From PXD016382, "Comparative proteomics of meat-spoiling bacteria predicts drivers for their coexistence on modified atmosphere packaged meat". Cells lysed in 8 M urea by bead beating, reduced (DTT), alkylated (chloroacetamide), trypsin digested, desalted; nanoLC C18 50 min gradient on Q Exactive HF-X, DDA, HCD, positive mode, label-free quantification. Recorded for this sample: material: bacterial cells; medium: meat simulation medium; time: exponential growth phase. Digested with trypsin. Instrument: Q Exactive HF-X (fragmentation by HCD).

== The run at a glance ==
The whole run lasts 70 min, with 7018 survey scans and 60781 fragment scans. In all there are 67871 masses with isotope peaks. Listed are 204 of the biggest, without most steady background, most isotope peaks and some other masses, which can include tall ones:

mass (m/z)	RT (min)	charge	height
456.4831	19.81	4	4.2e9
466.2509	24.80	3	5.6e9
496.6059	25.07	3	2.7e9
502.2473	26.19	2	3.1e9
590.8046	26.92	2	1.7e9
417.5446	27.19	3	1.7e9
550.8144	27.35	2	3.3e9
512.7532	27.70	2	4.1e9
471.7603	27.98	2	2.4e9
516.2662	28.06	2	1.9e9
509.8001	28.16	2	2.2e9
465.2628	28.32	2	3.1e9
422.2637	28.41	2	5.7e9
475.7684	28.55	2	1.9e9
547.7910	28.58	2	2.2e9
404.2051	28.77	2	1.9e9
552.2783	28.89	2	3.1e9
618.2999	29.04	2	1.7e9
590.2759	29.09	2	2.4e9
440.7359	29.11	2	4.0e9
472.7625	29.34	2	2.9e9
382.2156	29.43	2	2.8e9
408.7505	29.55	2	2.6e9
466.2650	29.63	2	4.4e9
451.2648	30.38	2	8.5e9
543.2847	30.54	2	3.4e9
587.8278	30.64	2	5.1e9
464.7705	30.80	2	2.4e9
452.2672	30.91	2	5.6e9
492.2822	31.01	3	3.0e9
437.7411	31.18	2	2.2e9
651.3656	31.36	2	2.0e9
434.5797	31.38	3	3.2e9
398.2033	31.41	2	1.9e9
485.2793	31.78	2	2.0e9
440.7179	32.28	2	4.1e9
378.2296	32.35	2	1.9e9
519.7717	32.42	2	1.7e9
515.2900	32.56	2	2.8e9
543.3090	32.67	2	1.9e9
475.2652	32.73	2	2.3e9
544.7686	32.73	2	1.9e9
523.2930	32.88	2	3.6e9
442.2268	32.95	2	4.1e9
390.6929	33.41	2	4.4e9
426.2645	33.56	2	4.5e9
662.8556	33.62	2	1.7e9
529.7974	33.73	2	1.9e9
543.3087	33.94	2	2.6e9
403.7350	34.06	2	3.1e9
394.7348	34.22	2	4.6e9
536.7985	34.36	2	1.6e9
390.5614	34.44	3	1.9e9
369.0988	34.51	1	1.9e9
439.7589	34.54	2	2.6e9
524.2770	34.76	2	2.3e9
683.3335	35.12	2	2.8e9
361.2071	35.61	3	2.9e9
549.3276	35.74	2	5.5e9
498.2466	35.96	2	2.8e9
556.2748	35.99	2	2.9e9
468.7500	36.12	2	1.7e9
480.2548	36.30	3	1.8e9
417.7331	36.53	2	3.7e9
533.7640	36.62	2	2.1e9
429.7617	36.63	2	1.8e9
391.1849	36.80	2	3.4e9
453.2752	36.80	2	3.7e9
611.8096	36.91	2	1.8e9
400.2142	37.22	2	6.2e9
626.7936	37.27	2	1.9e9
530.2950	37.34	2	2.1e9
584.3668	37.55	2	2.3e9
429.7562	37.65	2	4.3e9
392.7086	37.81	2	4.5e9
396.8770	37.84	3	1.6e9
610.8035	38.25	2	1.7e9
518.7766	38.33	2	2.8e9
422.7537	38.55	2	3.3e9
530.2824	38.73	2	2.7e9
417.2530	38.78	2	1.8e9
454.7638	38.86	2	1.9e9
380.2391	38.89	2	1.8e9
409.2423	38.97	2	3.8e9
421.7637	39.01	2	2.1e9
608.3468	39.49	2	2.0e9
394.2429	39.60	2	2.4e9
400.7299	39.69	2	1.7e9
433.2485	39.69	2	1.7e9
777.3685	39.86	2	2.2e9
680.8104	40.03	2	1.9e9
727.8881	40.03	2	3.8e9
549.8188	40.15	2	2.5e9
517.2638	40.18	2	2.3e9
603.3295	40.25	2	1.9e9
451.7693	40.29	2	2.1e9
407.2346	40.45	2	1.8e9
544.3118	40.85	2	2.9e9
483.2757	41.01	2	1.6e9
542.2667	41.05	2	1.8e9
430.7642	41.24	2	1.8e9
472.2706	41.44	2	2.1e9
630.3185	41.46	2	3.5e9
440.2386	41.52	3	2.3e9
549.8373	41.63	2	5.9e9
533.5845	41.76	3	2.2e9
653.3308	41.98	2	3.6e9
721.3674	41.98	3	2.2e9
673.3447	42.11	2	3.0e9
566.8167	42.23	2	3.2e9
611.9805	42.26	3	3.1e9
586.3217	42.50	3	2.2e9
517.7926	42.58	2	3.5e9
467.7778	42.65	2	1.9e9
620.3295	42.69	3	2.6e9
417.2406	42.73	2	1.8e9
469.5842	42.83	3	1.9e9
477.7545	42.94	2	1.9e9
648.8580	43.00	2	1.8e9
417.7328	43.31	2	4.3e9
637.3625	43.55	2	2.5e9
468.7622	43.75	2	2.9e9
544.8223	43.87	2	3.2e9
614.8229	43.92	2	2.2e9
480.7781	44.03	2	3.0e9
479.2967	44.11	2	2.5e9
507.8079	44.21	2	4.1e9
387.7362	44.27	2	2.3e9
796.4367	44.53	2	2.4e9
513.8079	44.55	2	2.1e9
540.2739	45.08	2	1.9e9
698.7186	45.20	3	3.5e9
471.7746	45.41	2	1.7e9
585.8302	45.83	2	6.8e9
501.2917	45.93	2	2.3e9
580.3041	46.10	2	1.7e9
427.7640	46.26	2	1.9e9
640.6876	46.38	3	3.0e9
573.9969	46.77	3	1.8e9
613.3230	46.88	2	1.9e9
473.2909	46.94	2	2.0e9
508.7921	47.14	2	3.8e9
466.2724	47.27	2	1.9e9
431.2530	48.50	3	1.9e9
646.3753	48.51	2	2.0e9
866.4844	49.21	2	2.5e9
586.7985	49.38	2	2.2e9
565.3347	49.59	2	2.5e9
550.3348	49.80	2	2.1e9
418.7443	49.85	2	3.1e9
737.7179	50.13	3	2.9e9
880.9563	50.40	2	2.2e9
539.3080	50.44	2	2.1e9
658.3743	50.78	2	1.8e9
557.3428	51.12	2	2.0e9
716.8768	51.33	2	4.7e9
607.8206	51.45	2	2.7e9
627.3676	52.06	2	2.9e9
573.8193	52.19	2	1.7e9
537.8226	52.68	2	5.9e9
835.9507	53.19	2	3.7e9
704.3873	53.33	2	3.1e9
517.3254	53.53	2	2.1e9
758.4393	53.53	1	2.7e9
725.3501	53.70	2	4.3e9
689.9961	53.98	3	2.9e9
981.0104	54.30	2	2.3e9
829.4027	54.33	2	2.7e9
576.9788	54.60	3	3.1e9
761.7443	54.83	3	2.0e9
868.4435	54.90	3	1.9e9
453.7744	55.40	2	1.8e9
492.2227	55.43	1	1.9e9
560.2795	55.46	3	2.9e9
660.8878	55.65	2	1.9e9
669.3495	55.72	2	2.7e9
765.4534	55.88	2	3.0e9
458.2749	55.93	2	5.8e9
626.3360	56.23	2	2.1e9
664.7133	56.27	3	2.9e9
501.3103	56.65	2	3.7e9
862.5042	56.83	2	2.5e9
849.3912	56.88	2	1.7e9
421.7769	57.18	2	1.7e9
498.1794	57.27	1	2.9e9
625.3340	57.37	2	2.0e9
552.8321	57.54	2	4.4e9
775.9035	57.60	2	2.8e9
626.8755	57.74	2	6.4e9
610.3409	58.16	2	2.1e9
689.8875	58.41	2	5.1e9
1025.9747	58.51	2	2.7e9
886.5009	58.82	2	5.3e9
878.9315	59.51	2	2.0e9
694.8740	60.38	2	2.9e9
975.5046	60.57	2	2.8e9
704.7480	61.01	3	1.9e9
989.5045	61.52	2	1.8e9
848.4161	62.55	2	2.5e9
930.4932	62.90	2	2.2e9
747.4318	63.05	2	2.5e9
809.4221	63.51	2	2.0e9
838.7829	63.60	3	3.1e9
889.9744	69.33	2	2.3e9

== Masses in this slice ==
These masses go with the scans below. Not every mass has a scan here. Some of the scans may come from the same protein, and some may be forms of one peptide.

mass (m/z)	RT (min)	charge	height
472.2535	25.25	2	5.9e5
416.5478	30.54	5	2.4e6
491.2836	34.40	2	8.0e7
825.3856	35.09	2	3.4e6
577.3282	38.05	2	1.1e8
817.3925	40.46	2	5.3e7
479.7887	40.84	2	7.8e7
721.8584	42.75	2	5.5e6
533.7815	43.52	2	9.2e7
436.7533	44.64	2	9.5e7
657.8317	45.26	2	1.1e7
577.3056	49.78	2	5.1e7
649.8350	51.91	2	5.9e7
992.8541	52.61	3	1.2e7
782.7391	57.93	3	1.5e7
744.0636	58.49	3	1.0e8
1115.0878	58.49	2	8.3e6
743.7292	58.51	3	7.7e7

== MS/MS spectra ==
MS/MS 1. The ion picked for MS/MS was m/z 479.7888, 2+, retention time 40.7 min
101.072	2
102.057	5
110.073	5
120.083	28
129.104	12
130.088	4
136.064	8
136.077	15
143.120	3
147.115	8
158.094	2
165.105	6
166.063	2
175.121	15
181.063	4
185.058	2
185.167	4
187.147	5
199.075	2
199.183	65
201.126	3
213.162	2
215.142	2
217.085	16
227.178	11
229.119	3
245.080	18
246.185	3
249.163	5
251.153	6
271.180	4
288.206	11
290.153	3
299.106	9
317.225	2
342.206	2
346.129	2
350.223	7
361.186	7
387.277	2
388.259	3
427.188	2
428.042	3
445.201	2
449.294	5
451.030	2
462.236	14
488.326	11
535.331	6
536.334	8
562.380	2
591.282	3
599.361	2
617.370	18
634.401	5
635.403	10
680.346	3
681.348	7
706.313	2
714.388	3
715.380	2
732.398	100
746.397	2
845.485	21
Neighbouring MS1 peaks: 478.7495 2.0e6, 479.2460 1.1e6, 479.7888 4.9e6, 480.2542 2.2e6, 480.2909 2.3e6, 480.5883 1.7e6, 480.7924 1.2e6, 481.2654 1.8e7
Marked peaks: y1 = 175.12, y2 = 288.21, y3 = 387.28, y4 = 488.33, y5 = 617.37, y6 = 732.40, y7 = 845.49, b2 = 227.18, b3 = 342.21, y1-NH3 = 158.09, y2-NH3 = 271.18, y5-H2O = 599.36, y6-H2O = 714.39, a2 = 199.18, internal-VI-CO = 185.17, internal-TV = 201.13, internal-VI = 213.16, internal-DE-CO = 217.09, internal-ID = 229.12, internal-DE = 245.08, internal-DET = 346.13, internal-DETV = 445.20, Imm-E = 102.06
Leading candidate: IIDETVIR [near certain]
Source protein: biotin carboxylase (KII88_02100, A0AB35FXF7)
Another precursor seems to contribute: IHVVLGNDETGER (3+, m/z 480.25): b2 = 251.15, b3 = 350.22, y3 = 361.19, b4 = 449.29, y4 = 462.24, b5 = 562.38, y5 = 591.28, y6 = 706.31

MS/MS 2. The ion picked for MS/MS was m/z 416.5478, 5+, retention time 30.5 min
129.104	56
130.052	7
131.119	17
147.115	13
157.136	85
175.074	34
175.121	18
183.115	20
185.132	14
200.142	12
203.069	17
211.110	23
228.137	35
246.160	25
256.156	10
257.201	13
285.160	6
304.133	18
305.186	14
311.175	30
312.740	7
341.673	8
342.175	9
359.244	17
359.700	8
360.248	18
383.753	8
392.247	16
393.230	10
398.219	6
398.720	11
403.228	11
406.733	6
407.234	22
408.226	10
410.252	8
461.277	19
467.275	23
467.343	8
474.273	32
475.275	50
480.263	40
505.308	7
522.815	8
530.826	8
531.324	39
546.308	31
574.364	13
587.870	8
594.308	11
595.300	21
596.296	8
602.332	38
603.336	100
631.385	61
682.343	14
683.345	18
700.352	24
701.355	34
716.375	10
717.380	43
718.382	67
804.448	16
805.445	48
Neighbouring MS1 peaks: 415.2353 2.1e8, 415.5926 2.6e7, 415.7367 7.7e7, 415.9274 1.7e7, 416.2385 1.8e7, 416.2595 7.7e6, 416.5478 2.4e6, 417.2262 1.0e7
Marked peaks: -
Leading candidate: not identified

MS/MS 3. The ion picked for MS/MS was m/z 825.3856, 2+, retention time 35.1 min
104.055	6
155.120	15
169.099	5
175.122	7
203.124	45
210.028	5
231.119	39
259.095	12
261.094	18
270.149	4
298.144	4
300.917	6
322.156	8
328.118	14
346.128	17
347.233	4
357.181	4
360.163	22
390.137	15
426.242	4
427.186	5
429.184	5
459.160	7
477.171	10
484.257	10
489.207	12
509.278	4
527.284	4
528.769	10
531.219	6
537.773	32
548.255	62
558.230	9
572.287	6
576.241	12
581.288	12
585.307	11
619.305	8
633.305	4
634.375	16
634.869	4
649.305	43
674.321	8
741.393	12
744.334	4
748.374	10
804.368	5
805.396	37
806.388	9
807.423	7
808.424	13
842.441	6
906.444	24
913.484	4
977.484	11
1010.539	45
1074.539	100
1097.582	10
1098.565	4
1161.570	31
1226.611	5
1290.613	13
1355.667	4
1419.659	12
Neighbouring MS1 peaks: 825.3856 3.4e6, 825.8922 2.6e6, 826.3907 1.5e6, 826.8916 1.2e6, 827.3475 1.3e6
Marked peaks: y1 = 175.12, y2 = 322.16, y4 = 548.26, y5 = 649.31, y6 = 748.37, y7 = 805.40, y8 = 906.44, y9 = 977.48, y10 = 1074.54, y10^2 = 537.77, y11 = 1161.57, y11^2 = 581.29, y12 = 1290.61, y13 = 1419.66, b2 = 231.12, b3 = 360.16, b4 = 489.21, b5 = 576.24, b7 = 744.33, y4-CH4SO = 484.26, y5-CH4SO = 585.31, y7-CH4SO = 741.39, y8-CH4SO = 842.44, y9-CH4SO = 913.48, y10-CH4SO = 1010.54, y10-H2O^2 = 528.77, y11-H2O^2 = 572.29, y12-CH4SO = 1226.61, y13-CH4SO = 1355.67, b5-H2O = 558.23, a2 = 203.12, internal-PA = 169.10, internal-EE = 259.10, internal-ME = 261.09, internal-PAT = 270.15, internal-EES-H2O = 328.12, internal-EES = 346.13, internal-SPAT = 357.18, internal-MEE = 390.14, internal-PATGV = 426.24, internal-MEES = 477.17, Imm-M = 104.06
Leading candidate: VMEESPATGVTPEM[Oxidation]R [very likely]
Source protein: biotin carboxylase (KII88_02100, A0AB35FXF7)

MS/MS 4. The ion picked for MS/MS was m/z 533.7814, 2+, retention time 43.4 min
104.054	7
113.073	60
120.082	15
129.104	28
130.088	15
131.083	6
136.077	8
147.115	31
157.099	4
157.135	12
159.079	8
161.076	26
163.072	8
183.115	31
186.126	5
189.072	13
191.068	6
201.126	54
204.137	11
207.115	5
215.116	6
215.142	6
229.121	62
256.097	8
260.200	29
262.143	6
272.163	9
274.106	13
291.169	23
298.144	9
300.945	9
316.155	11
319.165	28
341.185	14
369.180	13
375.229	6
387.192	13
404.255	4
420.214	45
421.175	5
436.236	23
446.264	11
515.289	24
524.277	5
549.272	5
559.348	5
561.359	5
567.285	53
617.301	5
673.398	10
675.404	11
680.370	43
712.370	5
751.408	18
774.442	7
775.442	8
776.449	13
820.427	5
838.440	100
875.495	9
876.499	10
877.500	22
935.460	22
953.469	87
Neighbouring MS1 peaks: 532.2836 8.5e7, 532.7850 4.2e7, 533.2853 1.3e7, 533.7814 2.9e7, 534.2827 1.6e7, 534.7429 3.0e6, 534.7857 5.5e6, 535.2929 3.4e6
Marked peaks: y1 = 147.12, y2 = 262.14, y3 = 319.17, y4 = 420.21, y5 = 567.29, y6 = 680.37, y7 = 751.41, y8 = 838.44, y9 = 953.47, b2 = 229.12, b3 = 316.16, b4 = 387.19, y1-H2O = 129.10, y1-NH3 = 130.09, y5-H2O = 549.27, y8-H2O = 820.43, y9-H2O = 935.46, b3-H2O = 298.14, b4-H2O = 369.18, a2 = 201.13, internal-SA-CO = 131.08, internal-SA = 159.08, internal-DSA-H2O = 256.10, internal-SAL = 272.16, internal-DSA = 274.11, internal-FTGD = 421.18, Imm-F = 120.08
Leading candidate: IDSALFTGDK [near certain]
Source protein: biotin carboxylase (KII88_02100, A0AB35FXF7)
Another precursor seems to contribute: GMTTNLADLK (2+, m/z 532.28): b2 = 189.07, y2 = 260.20, y3 = 375.23, y4 = 446.26, y5 = 559.35, y6 = 673.40, y7 = 774.44, y8 = 875.50

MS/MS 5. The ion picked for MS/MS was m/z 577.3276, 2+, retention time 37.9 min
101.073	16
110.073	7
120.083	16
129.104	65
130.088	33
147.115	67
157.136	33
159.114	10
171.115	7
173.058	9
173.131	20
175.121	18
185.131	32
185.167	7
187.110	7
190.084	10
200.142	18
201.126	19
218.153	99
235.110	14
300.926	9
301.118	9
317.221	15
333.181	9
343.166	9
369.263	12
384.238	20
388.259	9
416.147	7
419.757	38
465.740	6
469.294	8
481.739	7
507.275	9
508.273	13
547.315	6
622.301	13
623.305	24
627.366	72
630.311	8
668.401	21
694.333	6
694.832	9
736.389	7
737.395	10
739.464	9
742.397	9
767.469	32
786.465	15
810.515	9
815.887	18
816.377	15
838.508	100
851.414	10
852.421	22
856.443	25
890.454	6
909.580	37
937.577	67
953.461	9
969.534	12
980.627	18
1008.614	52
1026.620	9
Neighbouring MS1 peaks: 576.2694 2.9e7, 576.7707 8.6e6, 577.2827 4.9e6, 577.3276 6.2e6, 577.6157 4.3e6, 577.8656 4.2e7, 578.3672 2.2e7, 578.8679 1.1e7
Marked peaks: y1 = 175.12, y5 = 627.37, y6 = 742.40, y7 = 856.44, b2 = 185.13, y3-H2O = 384.24, a2 = 157.14, Imm-Q = 101.07
Leading candidate: ALLNDPQVQR [very likely]
Source protein: biotin carboxylase (KII88_02100, A0AB35FXF7)
Another precursor seems to contribute: VLRPAMVAVAK (2+, m/z 577.87): y1 = 147.12, y2 = 218.15, y3 = 317.22, b3 = 369.26, y4 = 388.26, b6 = 668.40, b7 = 767.47, y8 = 786.47, b8 = 838.51, b9 = 937.58, b10 = 1008.61

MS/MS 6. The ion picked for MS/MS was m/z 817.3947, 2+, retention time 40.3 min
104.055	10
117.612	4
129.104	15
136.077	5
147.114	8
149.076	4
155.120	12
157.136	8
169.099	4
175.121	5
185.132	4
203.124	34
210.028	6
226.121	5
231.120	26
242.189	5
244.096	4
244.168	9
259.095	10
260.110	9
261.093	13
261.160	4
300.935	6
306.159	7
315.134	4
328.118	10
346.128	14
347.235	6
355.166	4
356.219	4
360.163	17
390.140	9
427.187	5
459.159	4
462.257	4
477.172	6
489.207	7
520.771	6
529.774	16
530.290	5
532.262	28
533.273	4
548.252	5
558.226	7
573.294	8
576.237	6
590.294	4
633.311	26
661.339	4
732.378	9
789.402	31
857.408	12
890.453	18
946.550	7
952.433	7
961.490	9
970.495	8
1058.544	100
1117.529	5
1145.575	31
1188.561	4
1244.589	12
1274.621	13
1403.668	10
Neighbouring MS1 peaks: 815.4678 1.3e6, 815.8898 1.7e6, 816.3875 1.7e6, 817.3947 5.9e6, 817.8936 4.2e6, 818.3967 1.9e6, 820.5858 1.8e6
Compared with scan 3, the neutral mass is about 15.98 Da lighter. Recurring here: that scan's b2, b3, b4, b5 and y1. Moved by the same mass: that scan's y4 to 532.26, y5 to 633.31, y6 to 732.38, y7 to 789.40, y8 to 890.45.
Marked peaks: y1 = 175.12, y4 = 532.26, y5 = 633.31, y6 = 732.38, y7 = 789.40, y8 = 890.45, y9 = 961.49, y10 = 1058.54, y10^2 = 529.77, y11 = 1145.58, y11^2 = 573.29, y12 = 1274.62, y13 = 1403.67, b2 = 231.12, b3 = 360.16, b4 = 489.21, b5 = 576.24, y10-H2O^2 = 520.77, b5-H2O = 558.23, a2 = 203.12, internal-PA = 169.10, internal-EE = 259.10, internal-ME = 261.09, internal-EES-H2O = 328.12, internal-EES = 346.13, internal-MEE = 390.14, internal-MEES = 477.17, Imm-M = 104.06
Leading candidate: VMEESPATGVTPEMR [near certain]
Source protein: biotin carboxylase (KII88_02100, A0AB35FXF7)

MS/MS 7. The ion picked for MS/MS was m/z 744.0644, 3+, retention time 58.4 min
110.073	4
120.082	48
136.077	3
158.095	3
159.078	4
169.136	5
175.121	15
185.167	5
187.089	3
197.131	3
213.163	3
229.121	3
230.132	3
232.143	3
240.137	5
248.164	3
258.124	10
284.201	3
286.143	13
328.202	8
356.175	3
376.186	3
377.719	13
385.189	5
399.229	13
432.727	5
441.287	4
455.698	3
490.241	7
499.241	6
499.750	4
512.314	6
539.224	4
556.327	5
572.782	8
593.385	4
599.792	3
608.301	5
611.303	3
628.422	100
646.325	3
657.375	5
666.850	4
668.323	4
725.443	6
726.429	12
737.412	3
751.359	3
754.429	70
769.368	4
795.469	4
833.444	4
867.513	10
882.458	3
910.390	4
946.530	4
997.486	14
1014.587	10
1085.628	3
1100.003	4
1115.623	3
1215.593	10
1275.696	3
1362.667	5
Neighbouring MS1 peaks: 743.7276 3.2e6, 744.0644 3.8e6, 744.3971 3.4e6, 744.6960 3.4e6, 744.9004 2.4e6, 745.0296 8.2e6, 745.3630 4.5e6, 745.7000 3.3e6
Marked peaks: y1 = 175.12, y6 = 556.33, y7 = 657.38, y8 = 754.43, y8^2 = 377.72, y9 = 867.51, y10 = 1014.59, y11 = 1085.63, b3 = 356.18, b6 = 611.30, b7 = 668.32, b8 = 769.37, b8^2 = 385.19, b9 = 882.46, b10 = 997.49, b11^2 = 572.78, b12 = 1215.59, b12^2 = 608.30, b13 = 1362.67, y1-NH3 = 158.10, y3-NH3 = 328.20, b8-H2O = 751.36, b8-H2O^2 = 376.19, b9-H2O^2 = 432.73, b10-H2O^2 = 490.24, internal-SA = 159.08, internal-ID = 229.12, Imm-H = 110.07, Imm-F = 120.08
Leading candidate: HFAPSAGTIDFAFLPTGGPGIR selected as M+1 [near certain]
Source protein: biotin carboxylase (KII88_02100, A0AB35FXF7)

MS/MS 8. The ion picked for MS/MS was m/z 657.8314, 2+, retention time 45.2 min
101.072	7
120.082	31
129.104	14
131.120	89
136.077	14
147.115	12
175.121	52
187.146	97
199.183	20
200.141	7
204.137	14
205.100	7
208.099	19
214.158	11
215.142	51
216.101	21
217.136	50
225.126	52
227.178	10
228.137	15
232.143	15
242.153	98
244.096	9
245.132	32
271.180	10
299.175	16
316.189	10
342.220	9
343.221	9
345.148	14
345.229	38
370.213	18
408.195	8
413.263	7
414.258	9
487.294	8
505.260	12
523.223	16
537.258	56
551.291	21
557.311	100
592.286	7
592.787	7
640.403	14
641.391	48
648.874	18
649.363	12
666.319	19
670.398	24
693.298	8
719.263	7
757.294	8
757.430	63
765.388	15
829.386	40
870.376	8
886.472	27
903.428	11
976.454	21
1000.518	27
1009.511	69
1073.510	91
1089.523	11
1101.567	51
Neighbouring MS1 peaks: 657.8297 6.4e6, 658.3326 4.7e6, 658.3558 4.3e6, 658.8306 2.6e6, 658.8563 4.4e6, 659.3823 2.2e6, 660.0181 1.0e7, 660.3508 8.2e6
Marked peaks: y1 = 147.12, y2 = 204.14, y5 = 551.29, y6 = 666.32, y7 = 829.39, y8 = 976.45, y9 = 1073.51, y9^2 = 537.26, b2 = 242.15, y1-H2O = 129.10, y5-CH4SO = 487.29, y7-CH4SO = 765.39, y9-CH4SO = 1009.51, y9-CH4SO^2 = 505.26, y10-H2O^2 = 592.29, b2-NH3 = 225.13, a2 = 214.16, internal-PFY = 408.20, internal-PFYD = 523.22, internal-PFYDSM[Oxidation] = 757.29, Imm-Q = 101.07, Imm-F = 120.08, Imm-Y = 136.08, y10-H2O^2 M+1 = 592.79
Leading candidate: IQPFYDSM[Oxidation]IGK [near certain]
Source protein: biotin carboxylase (KII88_02100, A0AB35FXF7)

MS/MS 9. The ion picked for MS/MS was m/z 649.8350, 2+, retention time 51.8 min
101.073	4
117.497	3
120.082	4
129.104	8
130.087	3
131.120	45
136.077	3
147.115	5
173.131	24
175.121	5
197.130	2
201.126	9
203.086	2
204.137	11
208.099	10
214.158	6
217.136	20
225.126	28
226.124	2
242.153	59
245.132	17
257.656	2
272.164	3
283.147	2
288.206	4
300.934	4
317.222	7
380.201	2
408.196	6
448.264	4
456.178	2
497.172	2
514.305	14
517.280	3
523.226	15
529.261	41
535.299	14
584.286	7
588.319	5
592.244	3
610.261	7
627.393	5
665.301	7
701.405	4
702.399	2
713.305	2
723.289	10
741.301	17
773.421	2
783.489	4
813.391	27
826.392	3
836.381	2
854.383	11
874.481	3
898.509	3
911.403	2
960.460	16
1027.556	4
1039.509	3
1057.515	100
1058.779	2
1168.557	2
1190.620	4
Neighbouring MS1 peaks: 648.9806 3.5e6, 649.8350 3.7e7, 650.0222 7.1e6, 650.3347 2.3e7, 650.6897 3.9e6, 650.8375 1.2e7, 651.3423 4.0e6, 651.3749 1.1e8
Relative to scan 8, the neutral mass is about 15.99 Da lighter. Shared peaks include that scan's b2, y1 and y2. Moved by the same mass, divided by the ion's charge: scan 8's y5 to 535.30, y7 to 813.39, y8 to 960.46, y9 to 1057.52, y9^2 to 529.26.
Marked peaks: y1 = 147.12, y2 = 204.14, y3 = 317.22, y4 = 448.26, y5 = 535.30, y7 = 813.39, y8 = 960.46, y9 = 1057.52, y9^2 = 529.26, b2 = 242.15, y1-H2O = 129.10, y1-NH3 = 130.09, y9-H2O = 1039.51, y10-NH3 = 1168.56, y10-H2O^2 = 584.29, b2-NH3 = 225.13, a2 = 214.16, internal-PF-CO = 217.14, internal-PF = 245.13, internal-PFY = 408.20, internal-YDSM = 497.17, internal-PFYD = 523.23, internal-PFYDS = 610.26, internal-PFYDSM = 741.30, Imm-Q = 101.07, Imm-F = 120.08, Imm-Y = 136.08
Leading candidate: IQPFYDSMIGK [near certain]
Source protein: biotin carboxylase (KII88_02100, A0AB35FXF7)

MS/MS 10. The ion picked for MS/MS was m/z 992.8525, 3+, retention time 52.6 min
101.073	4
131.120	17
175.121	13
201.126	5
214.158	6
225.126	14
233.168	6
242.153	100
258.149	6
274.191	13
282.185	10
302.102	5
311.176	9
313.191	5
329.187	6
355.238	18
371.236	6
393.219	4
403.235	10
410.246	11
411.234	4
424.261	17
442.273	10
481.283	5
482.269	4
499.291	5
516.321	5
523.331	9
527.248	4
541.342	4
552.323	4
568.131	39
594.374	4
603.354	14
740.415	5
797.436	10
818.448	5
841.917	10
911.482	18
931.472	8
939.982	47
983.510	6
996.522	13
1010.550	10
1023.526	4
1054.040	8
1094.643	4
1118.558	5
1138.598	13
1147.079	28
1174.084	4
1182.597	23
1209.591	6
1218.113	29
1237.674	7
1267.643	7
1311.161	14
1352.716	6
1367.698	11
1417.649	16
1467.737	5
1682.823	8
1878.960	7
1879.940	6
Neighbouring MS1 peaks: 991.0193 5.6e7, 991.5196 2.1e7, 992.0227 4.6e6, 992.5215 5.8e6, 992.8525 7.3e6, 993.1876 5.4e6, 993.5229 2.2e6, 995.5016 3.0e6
Marked peaks: y1 = 175.12, y2 = 274.19, y3 = 403.24, y4 = 516.32, y5 = 603.35, y6 = 740.42, y7 = 797.44, y8 = 911.48, y9 = 1010.55, y11 = 1237.67, y12 = 1352.72, y13 = 1467.74, y26^2 = 1367.70, b2 = 242.15, y4-NH3 = 499.29, b2-NH3 = 225.13, b4-H2O = 410.25, b4-NH3 = 411.23, a2 = 214.16, internal-SVA = 258.15, internal-GED = 302.10, internal-VTQ-H2O = 311.18, internal-VTQ = 329.19, Imm-Q = 101.07
Leading candidate: LQVSVAAGEDLPVTQDDVQVNGHSIEVR selected as M+1 [very likely]; else LQVSAVAGEDLPVTQDDVQVNGHSIEVR selected as M+1 [long shot]
The peaks leave doubt about the order of one residue pair.
Source protein: biotin carboxylase (KII88_02100, A0AB35FXF7)

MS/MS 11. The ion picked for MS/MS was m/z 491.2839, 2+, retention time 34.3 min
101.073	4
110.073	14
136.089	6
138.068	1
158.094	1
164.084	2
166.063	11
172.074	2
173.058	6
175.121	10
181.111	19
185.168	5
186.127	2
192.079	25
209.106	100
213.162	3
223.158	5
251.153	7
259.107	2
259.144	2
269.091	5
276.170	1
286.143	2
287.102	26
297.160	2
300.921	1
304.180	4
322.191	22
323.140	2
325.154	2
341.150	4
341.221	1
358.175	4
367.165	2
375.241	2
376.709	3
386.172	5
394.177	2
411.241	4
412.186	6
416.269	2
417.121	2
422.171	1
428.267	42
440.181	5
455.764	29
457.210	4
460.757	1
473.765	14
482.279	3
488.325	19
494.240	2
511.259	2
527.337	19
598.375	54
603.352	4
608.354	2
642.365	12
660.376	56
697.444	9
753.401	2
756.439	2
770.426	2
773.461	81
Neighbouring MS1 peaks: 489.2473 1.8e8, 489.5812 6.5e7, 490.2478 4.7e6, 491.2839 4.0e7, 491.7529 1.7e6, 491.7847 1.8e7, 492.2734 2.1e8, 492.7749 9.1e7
Marked peaks: y1 = 175.12, y2 = 276.17, y3 = 375.24, y4 = 488.33, y5 = 603.35, y6 = 660.38, y7 = 773.46, y8^2 = 455.76, b2 = 209.11, b3 = 322.19, b5 = 494.24, y1-NH3 = 158.09, y2-NH3 = 259.14, y6-H2O = 642.37, y7-NH3 = 756.44, b3-H2O = 304.18, a2 = 181.11, p-H2O^2 = 482.28, internal-IV-CO = 185.17, internal-IV = 213.16, internal-HL-CO = 223.16, internal-HL = 251.15, internal-LGD = 286.14, Imm-H = 110.07
Leading candidate: AHLGDIVTR [near certain]
Source protein: biotin carboxylase (KII88_02100, A0AB35FXF7)
Another precursor seems to contribute: DGNVAVPVGR (2+, m/z 492.27): b2 = 173.06, b3 = 287.10, b4 = 386.17, y4 = 428.27, b5 = 457.21, y5 = 527.34, y6 = 598.38, y7 = 697.44

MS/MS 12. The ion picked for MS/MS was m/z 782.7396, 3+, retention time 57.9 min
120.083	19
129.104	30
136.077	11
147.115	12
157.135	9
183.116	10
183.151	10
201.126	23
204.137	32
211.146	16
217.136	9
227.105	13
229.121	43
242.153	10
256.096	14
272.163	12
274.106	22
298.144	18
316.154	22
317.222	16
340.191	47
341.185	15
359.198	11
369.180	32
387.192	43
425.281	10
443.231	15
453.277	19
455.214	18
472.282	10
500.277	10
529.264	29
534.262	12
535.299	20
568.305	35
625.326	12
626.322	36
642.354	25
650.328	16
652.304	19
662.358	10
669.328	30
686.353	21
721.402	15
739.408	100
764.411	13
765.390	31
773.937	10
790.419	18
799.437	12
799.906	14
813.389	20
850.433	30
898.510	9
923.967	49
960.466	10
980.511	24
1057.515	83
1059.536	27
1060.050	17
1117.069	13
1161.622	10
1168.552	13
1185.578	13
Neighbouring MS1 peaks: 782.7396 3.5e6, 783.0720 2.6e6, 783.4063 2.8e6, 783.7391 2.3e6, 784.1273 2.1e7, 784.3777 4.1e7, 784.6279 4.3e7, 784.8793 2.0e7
Compared with scan 9, the neutral mass is about 1047.54 Da heavier. Shared peaks include scan 9's y1, y2, y3, y5, y7, y8, y9 and y9^2.
Marked peaks: y1 = 147.12, y2 = 204.14, y3 = 317.22, y5 = 535.30, y6 = 650.33, y7 = 813.39, y8 = 960.47, y9 = 1057.52, y9^2 = 529.26, y10 = 1185.58, y14^2 = 799.91, y15^2 = 850.43, y16^2 = 923.97, y17^2 = 980.51, y20^2 = 1117.07, b2 = 229.12, b3 = 316.15, b4 = 387.19, b5 = 500.28, b11 = 1161.62, y1-H2O = 129.10, y10-NH3 = 1168.55, b3-H2O = 298.14, b4-H2O = 369.18, a2 = 201.13, a4 = 359.20, a5 = 472.28, internal-IQ = 242.15, internal-DSA-H2O = 256.10, internal-SAL = 272.16, internal-DSA = 274.11, Imm-F = 120.08, Imm-Y = 136.08
Leading candidate: IDSALFTGDKIQPFYDSMIGK [near certain]
Source protein: biotin carboxylase (KII88_02100, A0AB35FXF7)

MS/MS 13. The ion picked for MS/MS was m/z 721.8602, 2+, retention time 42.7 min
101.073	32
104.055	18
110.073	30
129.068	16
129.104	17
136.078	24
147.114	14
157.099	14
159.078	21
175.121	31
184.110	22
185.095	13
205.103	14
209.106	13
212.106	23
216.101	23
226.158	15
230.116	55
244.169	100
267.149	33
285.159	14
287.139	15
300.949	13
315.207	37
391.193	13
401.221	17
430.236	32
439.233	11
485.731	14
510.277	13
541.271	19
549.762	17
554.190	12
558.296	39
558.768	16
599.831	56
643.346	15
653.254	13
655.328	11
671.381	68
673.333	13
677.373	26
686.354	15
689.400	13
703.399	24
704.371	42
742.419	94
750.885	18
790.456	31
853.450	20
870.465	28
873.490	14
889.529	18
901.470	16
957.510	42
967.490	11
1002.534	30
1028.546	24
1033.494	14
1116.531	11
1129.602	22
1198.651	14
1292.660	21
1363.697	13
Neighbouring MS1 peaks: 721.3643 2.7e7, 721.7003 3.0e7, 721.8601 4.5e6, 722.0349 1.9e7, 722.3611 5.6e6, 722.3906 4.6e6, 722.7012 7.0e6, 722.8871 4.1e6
Marked peaks: y1 = 175.12, y3 = 401.22, y5 = 677.37, y6 = 790.46, y7 = 889.53, y10 = 1198.65, y10^2 = 599.83, b5 = 554.19, b6 = 653.25, y2-NH3 = 287.14, y11-H2O^2 = 655.33, Imm-H = 110.07, Imm-Y = 136.08
Leading candidate: DEN[Deamidated]GHVIYLPER [likely]
Source protein: biotin carboxylase (KII88_02100, A0AB35FXF7), if the peptide is right

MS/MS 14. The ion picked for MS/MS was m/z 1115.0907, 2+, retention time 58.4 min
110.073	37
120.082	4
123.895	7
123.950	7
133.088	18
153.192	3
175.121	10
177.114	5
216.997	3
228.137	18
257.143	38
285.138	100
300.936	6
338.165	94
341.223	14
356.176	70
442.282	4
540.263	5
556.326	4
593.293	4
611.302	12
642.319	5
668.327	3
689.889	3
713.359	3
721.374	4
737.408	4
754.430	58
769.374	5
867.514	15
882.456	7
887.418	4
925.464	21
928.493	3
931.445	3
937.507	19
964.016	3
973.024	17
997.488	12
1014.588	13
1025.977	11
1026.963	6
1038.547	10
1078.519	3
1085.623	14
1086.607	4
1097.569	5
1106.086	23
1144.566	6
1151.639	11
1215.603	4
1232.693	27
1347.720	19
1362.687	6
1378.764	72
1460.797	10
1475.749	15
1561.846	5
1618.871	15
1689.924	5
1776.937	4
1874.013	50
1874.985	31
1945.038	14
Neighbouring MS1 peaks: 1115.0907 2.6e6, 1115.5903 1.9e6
Marked peaks: y1 = 175.12, y4 = 442.28, y6 = 556.33, y8 = 754.43, y9 = 867.51, y10 = 1014.59, y11 = 1085.62, y12 = 1232.69, y13 = 1347.72, y14 = 1460.80, y15 = 1561.85, y16 = 1618.87, y17 = 1689.92, y18 = 1776.94, y19 = 1874.01, y19^2 = 937.51, y20 = 1945.04, y20^2 = 973.02, b2 = 285.14, b3 = 356.18, b5 = 540.26, b6 = 611.30, b7 = 668.33, b8 = 769.37, b9 = 882.46, b10 = 997.49, b11 = 1144.57, b12 = 1215.60, b14 = 1475.75, y8-NH3 = 737.41, y19-H2O^2 = 928.49, y20-H2O^2 = 964.02, b3-H2O = 338.17, b6-H2O = 593.29, a2 = 257.14, p-H2O^2 = 1106.09, Imm-H = 110.07, Imm-F = 120.08
Leading candidate: HFAPSAGTIDFAFLPTGGPGIR [near certain]
Source protein: biotin carboxylase (KII88_02100, A0AB35FXF7)

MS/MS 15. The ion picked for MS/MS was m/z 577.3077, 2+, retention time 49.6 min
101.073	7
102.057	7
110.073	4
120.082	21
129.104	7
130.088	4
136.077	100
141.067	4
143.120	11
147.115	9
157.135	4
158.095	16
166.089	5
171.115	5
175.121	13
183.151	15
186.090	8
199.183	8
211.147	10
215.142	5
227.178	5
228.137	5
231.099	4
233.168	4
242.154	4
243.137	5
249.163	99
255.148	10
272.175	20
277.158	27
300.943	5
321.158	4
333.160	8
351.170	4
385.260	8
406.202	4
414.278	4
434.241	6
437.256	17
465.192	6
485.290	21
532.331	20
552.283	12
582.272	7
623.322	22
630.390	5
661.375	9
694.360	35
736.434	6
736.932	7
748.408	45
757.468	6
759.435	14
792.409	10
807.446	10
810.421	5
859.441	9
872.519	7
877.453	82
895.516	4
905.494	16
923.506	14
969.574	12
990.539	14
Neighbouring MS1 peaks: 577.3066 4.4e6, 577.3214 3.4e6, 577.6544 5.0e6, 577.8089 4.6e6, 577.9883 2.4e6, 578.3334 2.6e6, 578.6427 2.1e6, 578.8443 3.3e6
Marked peaks: y1 = 175.12, y2 = 272.18, y3 = 385.26, y4 = 532.33, y5 = 661.38, y6 = 748.41, y7 = 877.45, y8 = 990.54, b2 = 277.16, b3 = 406.20, y1-NH3 = 158.10, y2-NH3 = 255.15, y7-H2O = 859.44, a2 = 249.16, internal-LP-CO = 183.15, internal-LP = 211.15, internal-LE-CO = 215.14, internal-LE = 243.14, Imm-E = 102.06, Imm-F = 120.08, Imm-Y = 136.08
Leading candidate: YLESEFLPR [near certain]
Source protein: biotin carboxylase (KII88_02100, A0AB35FXF7)
Another precursor seems to contribute: NAPLEAADLIK (2+, m/z 577.83): y1 = 147.12, b2 = 186.09, y6 = 630.39, y7 = 759.44, y8 = 872.52, y9 = 969.57

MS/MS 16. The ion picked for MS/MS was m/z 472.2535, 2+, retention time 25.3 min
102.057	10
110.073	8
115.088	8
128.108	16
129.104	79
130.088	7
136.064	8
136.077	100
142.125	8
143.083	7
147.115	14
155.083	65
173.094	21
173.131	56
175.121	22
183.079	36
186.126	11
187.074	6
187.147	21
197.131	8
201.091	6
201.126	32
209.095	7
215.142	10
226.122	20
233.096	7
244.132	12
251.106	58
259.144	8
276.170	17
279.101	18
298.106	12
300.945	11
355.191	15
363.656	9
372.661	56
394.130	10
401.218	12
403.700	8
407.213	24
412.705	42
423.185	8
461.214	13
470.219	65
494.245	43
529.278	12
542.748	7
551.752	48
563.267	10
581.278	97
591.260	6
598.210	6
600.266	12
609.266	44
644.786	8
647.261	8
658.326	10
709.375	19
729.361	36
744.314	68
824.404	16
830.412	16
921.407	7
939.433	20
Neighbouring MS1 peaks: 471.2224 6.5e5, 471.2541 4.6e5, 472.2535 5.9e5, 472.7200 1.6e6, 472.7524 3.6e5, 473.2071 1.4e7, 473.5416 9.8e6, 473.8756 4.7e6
Marked peaks: y1 = 175.12, y3 = 401.22, y4 = 529.28, y5 = 658.33, y6 = 729.36, y7 = 830.41, b2 = 215.14, b2-H2O = 197.13, a2 = 187.15, Imm-E = 102.06
Leading candidate: LTAEQPER [very likely]
Source protein: biotin carboxylase (KII88_02100, A0AB35FXF7)

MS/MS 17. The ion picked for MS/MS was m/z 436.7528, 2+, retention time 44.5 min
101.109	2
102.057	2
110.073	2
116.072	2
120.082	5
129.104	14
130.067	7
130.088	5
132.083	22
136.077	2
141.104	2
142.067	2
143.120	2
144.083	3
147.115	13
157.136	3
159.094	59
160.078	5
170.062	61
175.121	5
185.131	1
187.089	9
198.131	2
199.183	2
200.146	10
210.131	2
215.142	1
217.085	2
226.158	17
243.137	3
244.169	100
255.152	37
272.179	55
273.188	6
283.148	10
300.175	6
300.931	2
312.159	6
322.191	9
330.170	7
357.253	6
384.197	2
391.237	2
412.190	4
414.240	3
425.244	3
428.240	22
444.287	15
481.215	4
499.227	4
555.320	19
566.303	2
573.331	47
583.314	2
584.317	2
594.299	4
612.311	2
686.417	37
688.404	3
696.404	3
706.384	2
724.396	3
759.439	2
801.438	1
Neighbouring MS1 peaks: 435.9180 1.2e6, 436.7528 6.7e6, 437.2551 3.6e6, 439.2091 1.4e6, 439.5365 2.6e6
Marked peaks: y1 = 147.12, y2 = 244.17, y3 = 357.25, y4 = 444.29, y5 = 573.33, y6 = 686.42, b2 = 300.18, y1-H2O = 129.10, y1-NH3 = 130.09, y2-H2O = 226.16, y5-H2O = 555.32, a2 = 272.18, p-NH3^2 = 428.24, internal-IE-CO = 215.14, internal-ES = 217.09, internal-IE = 243.14, internal-IES-H2O = 312.16, internal-IES = 330.17, Imm-K = 101.11, Imm-E = 102.06, Imm-W = 159.09
Leading candidate: WIESLPK [near certain]
Source protein: biotin carboxylase (KII88_02100, A0AB35FXF7)

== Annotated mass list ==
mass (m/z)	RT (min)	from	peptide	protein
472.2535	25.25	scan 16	LTAEQPER	biotin carboxylase (A0AB35FXF7)
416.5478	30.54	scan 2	unassigned	-
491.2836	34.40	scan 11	AHLGDIVTR	biotin carboxylase (A0AB35FXF7)
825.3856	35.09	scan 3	VMEESPATGVTPEM[Oxidation]R	biotin carboxylase (A0AB35FXF7)
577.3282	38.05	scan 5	ALLNDPQVQR	biotin carboxylase (A0AB35FXF7)
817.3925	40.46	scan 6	VMEESPATGVTPEMR	biotin carboxylase (A0AB35FXF7)
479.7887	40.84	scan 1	IIDETVIR	biotin carboxylase (A0AB35FXF7)
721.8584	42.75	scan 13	DEN[Deamidated]GHVIYLPER (uncertain)	biotin carboxylase (A0AB35FXF7), if the peptide is right
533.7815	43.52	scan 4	IDSALFTGDK	biotin carboxylase (A0AB35FXF7)
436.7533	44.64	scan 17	WIESLPK	biotin carboxylase (A0AB35FXF7)
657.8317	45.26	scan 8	IQPFYDSM[Oxidation]IGK	biotin carboxylase (A0AB35FXF7)
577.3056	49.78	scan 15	YLESEFLPR	biotin carboxylase (A0AB35FXF7)
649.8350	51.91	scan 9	IQPFYDSMIGK	biotin carboxylase (A0AB35FXF7)
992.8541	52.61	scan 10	LQVSVAAGEDLPVTQDDVQVNGHSIEVR selected as M+1	biotin carboxylase (A0AB35FXF7)
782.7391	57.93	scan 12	IDSALFTGDKIQPFYDSMIGK	biotin carboxylase (A0AB35FXF7)
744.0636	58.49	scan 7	HFAPSAGTIDFAFLPTGGPGIR selected as M+1	biotin carboxylase (A0AB35FXF7)
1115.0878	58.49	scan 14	HFAPSAGTIDFAFLPTGGPGIR	biotin carboxylase (A0AB35FXF7)
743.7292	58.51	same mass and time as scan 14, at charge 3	HFAPSAGTIDFAFLPTGGPGIR	biotin carboxylase (A0AB35FXF7)

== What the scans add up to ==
- Scans 1, 3, 4, 5, 6, 7, 8, 9, 10, 11, 12, 14, 15, 16 and 17: 12 peptides of biotin carboxylase (KII88_02100, A0AB35FXF7). These scans cover residues 238-261, 311-389, 407-414, 425-434 and 441-456 of its 458 residues. Scan 13 may belong here too.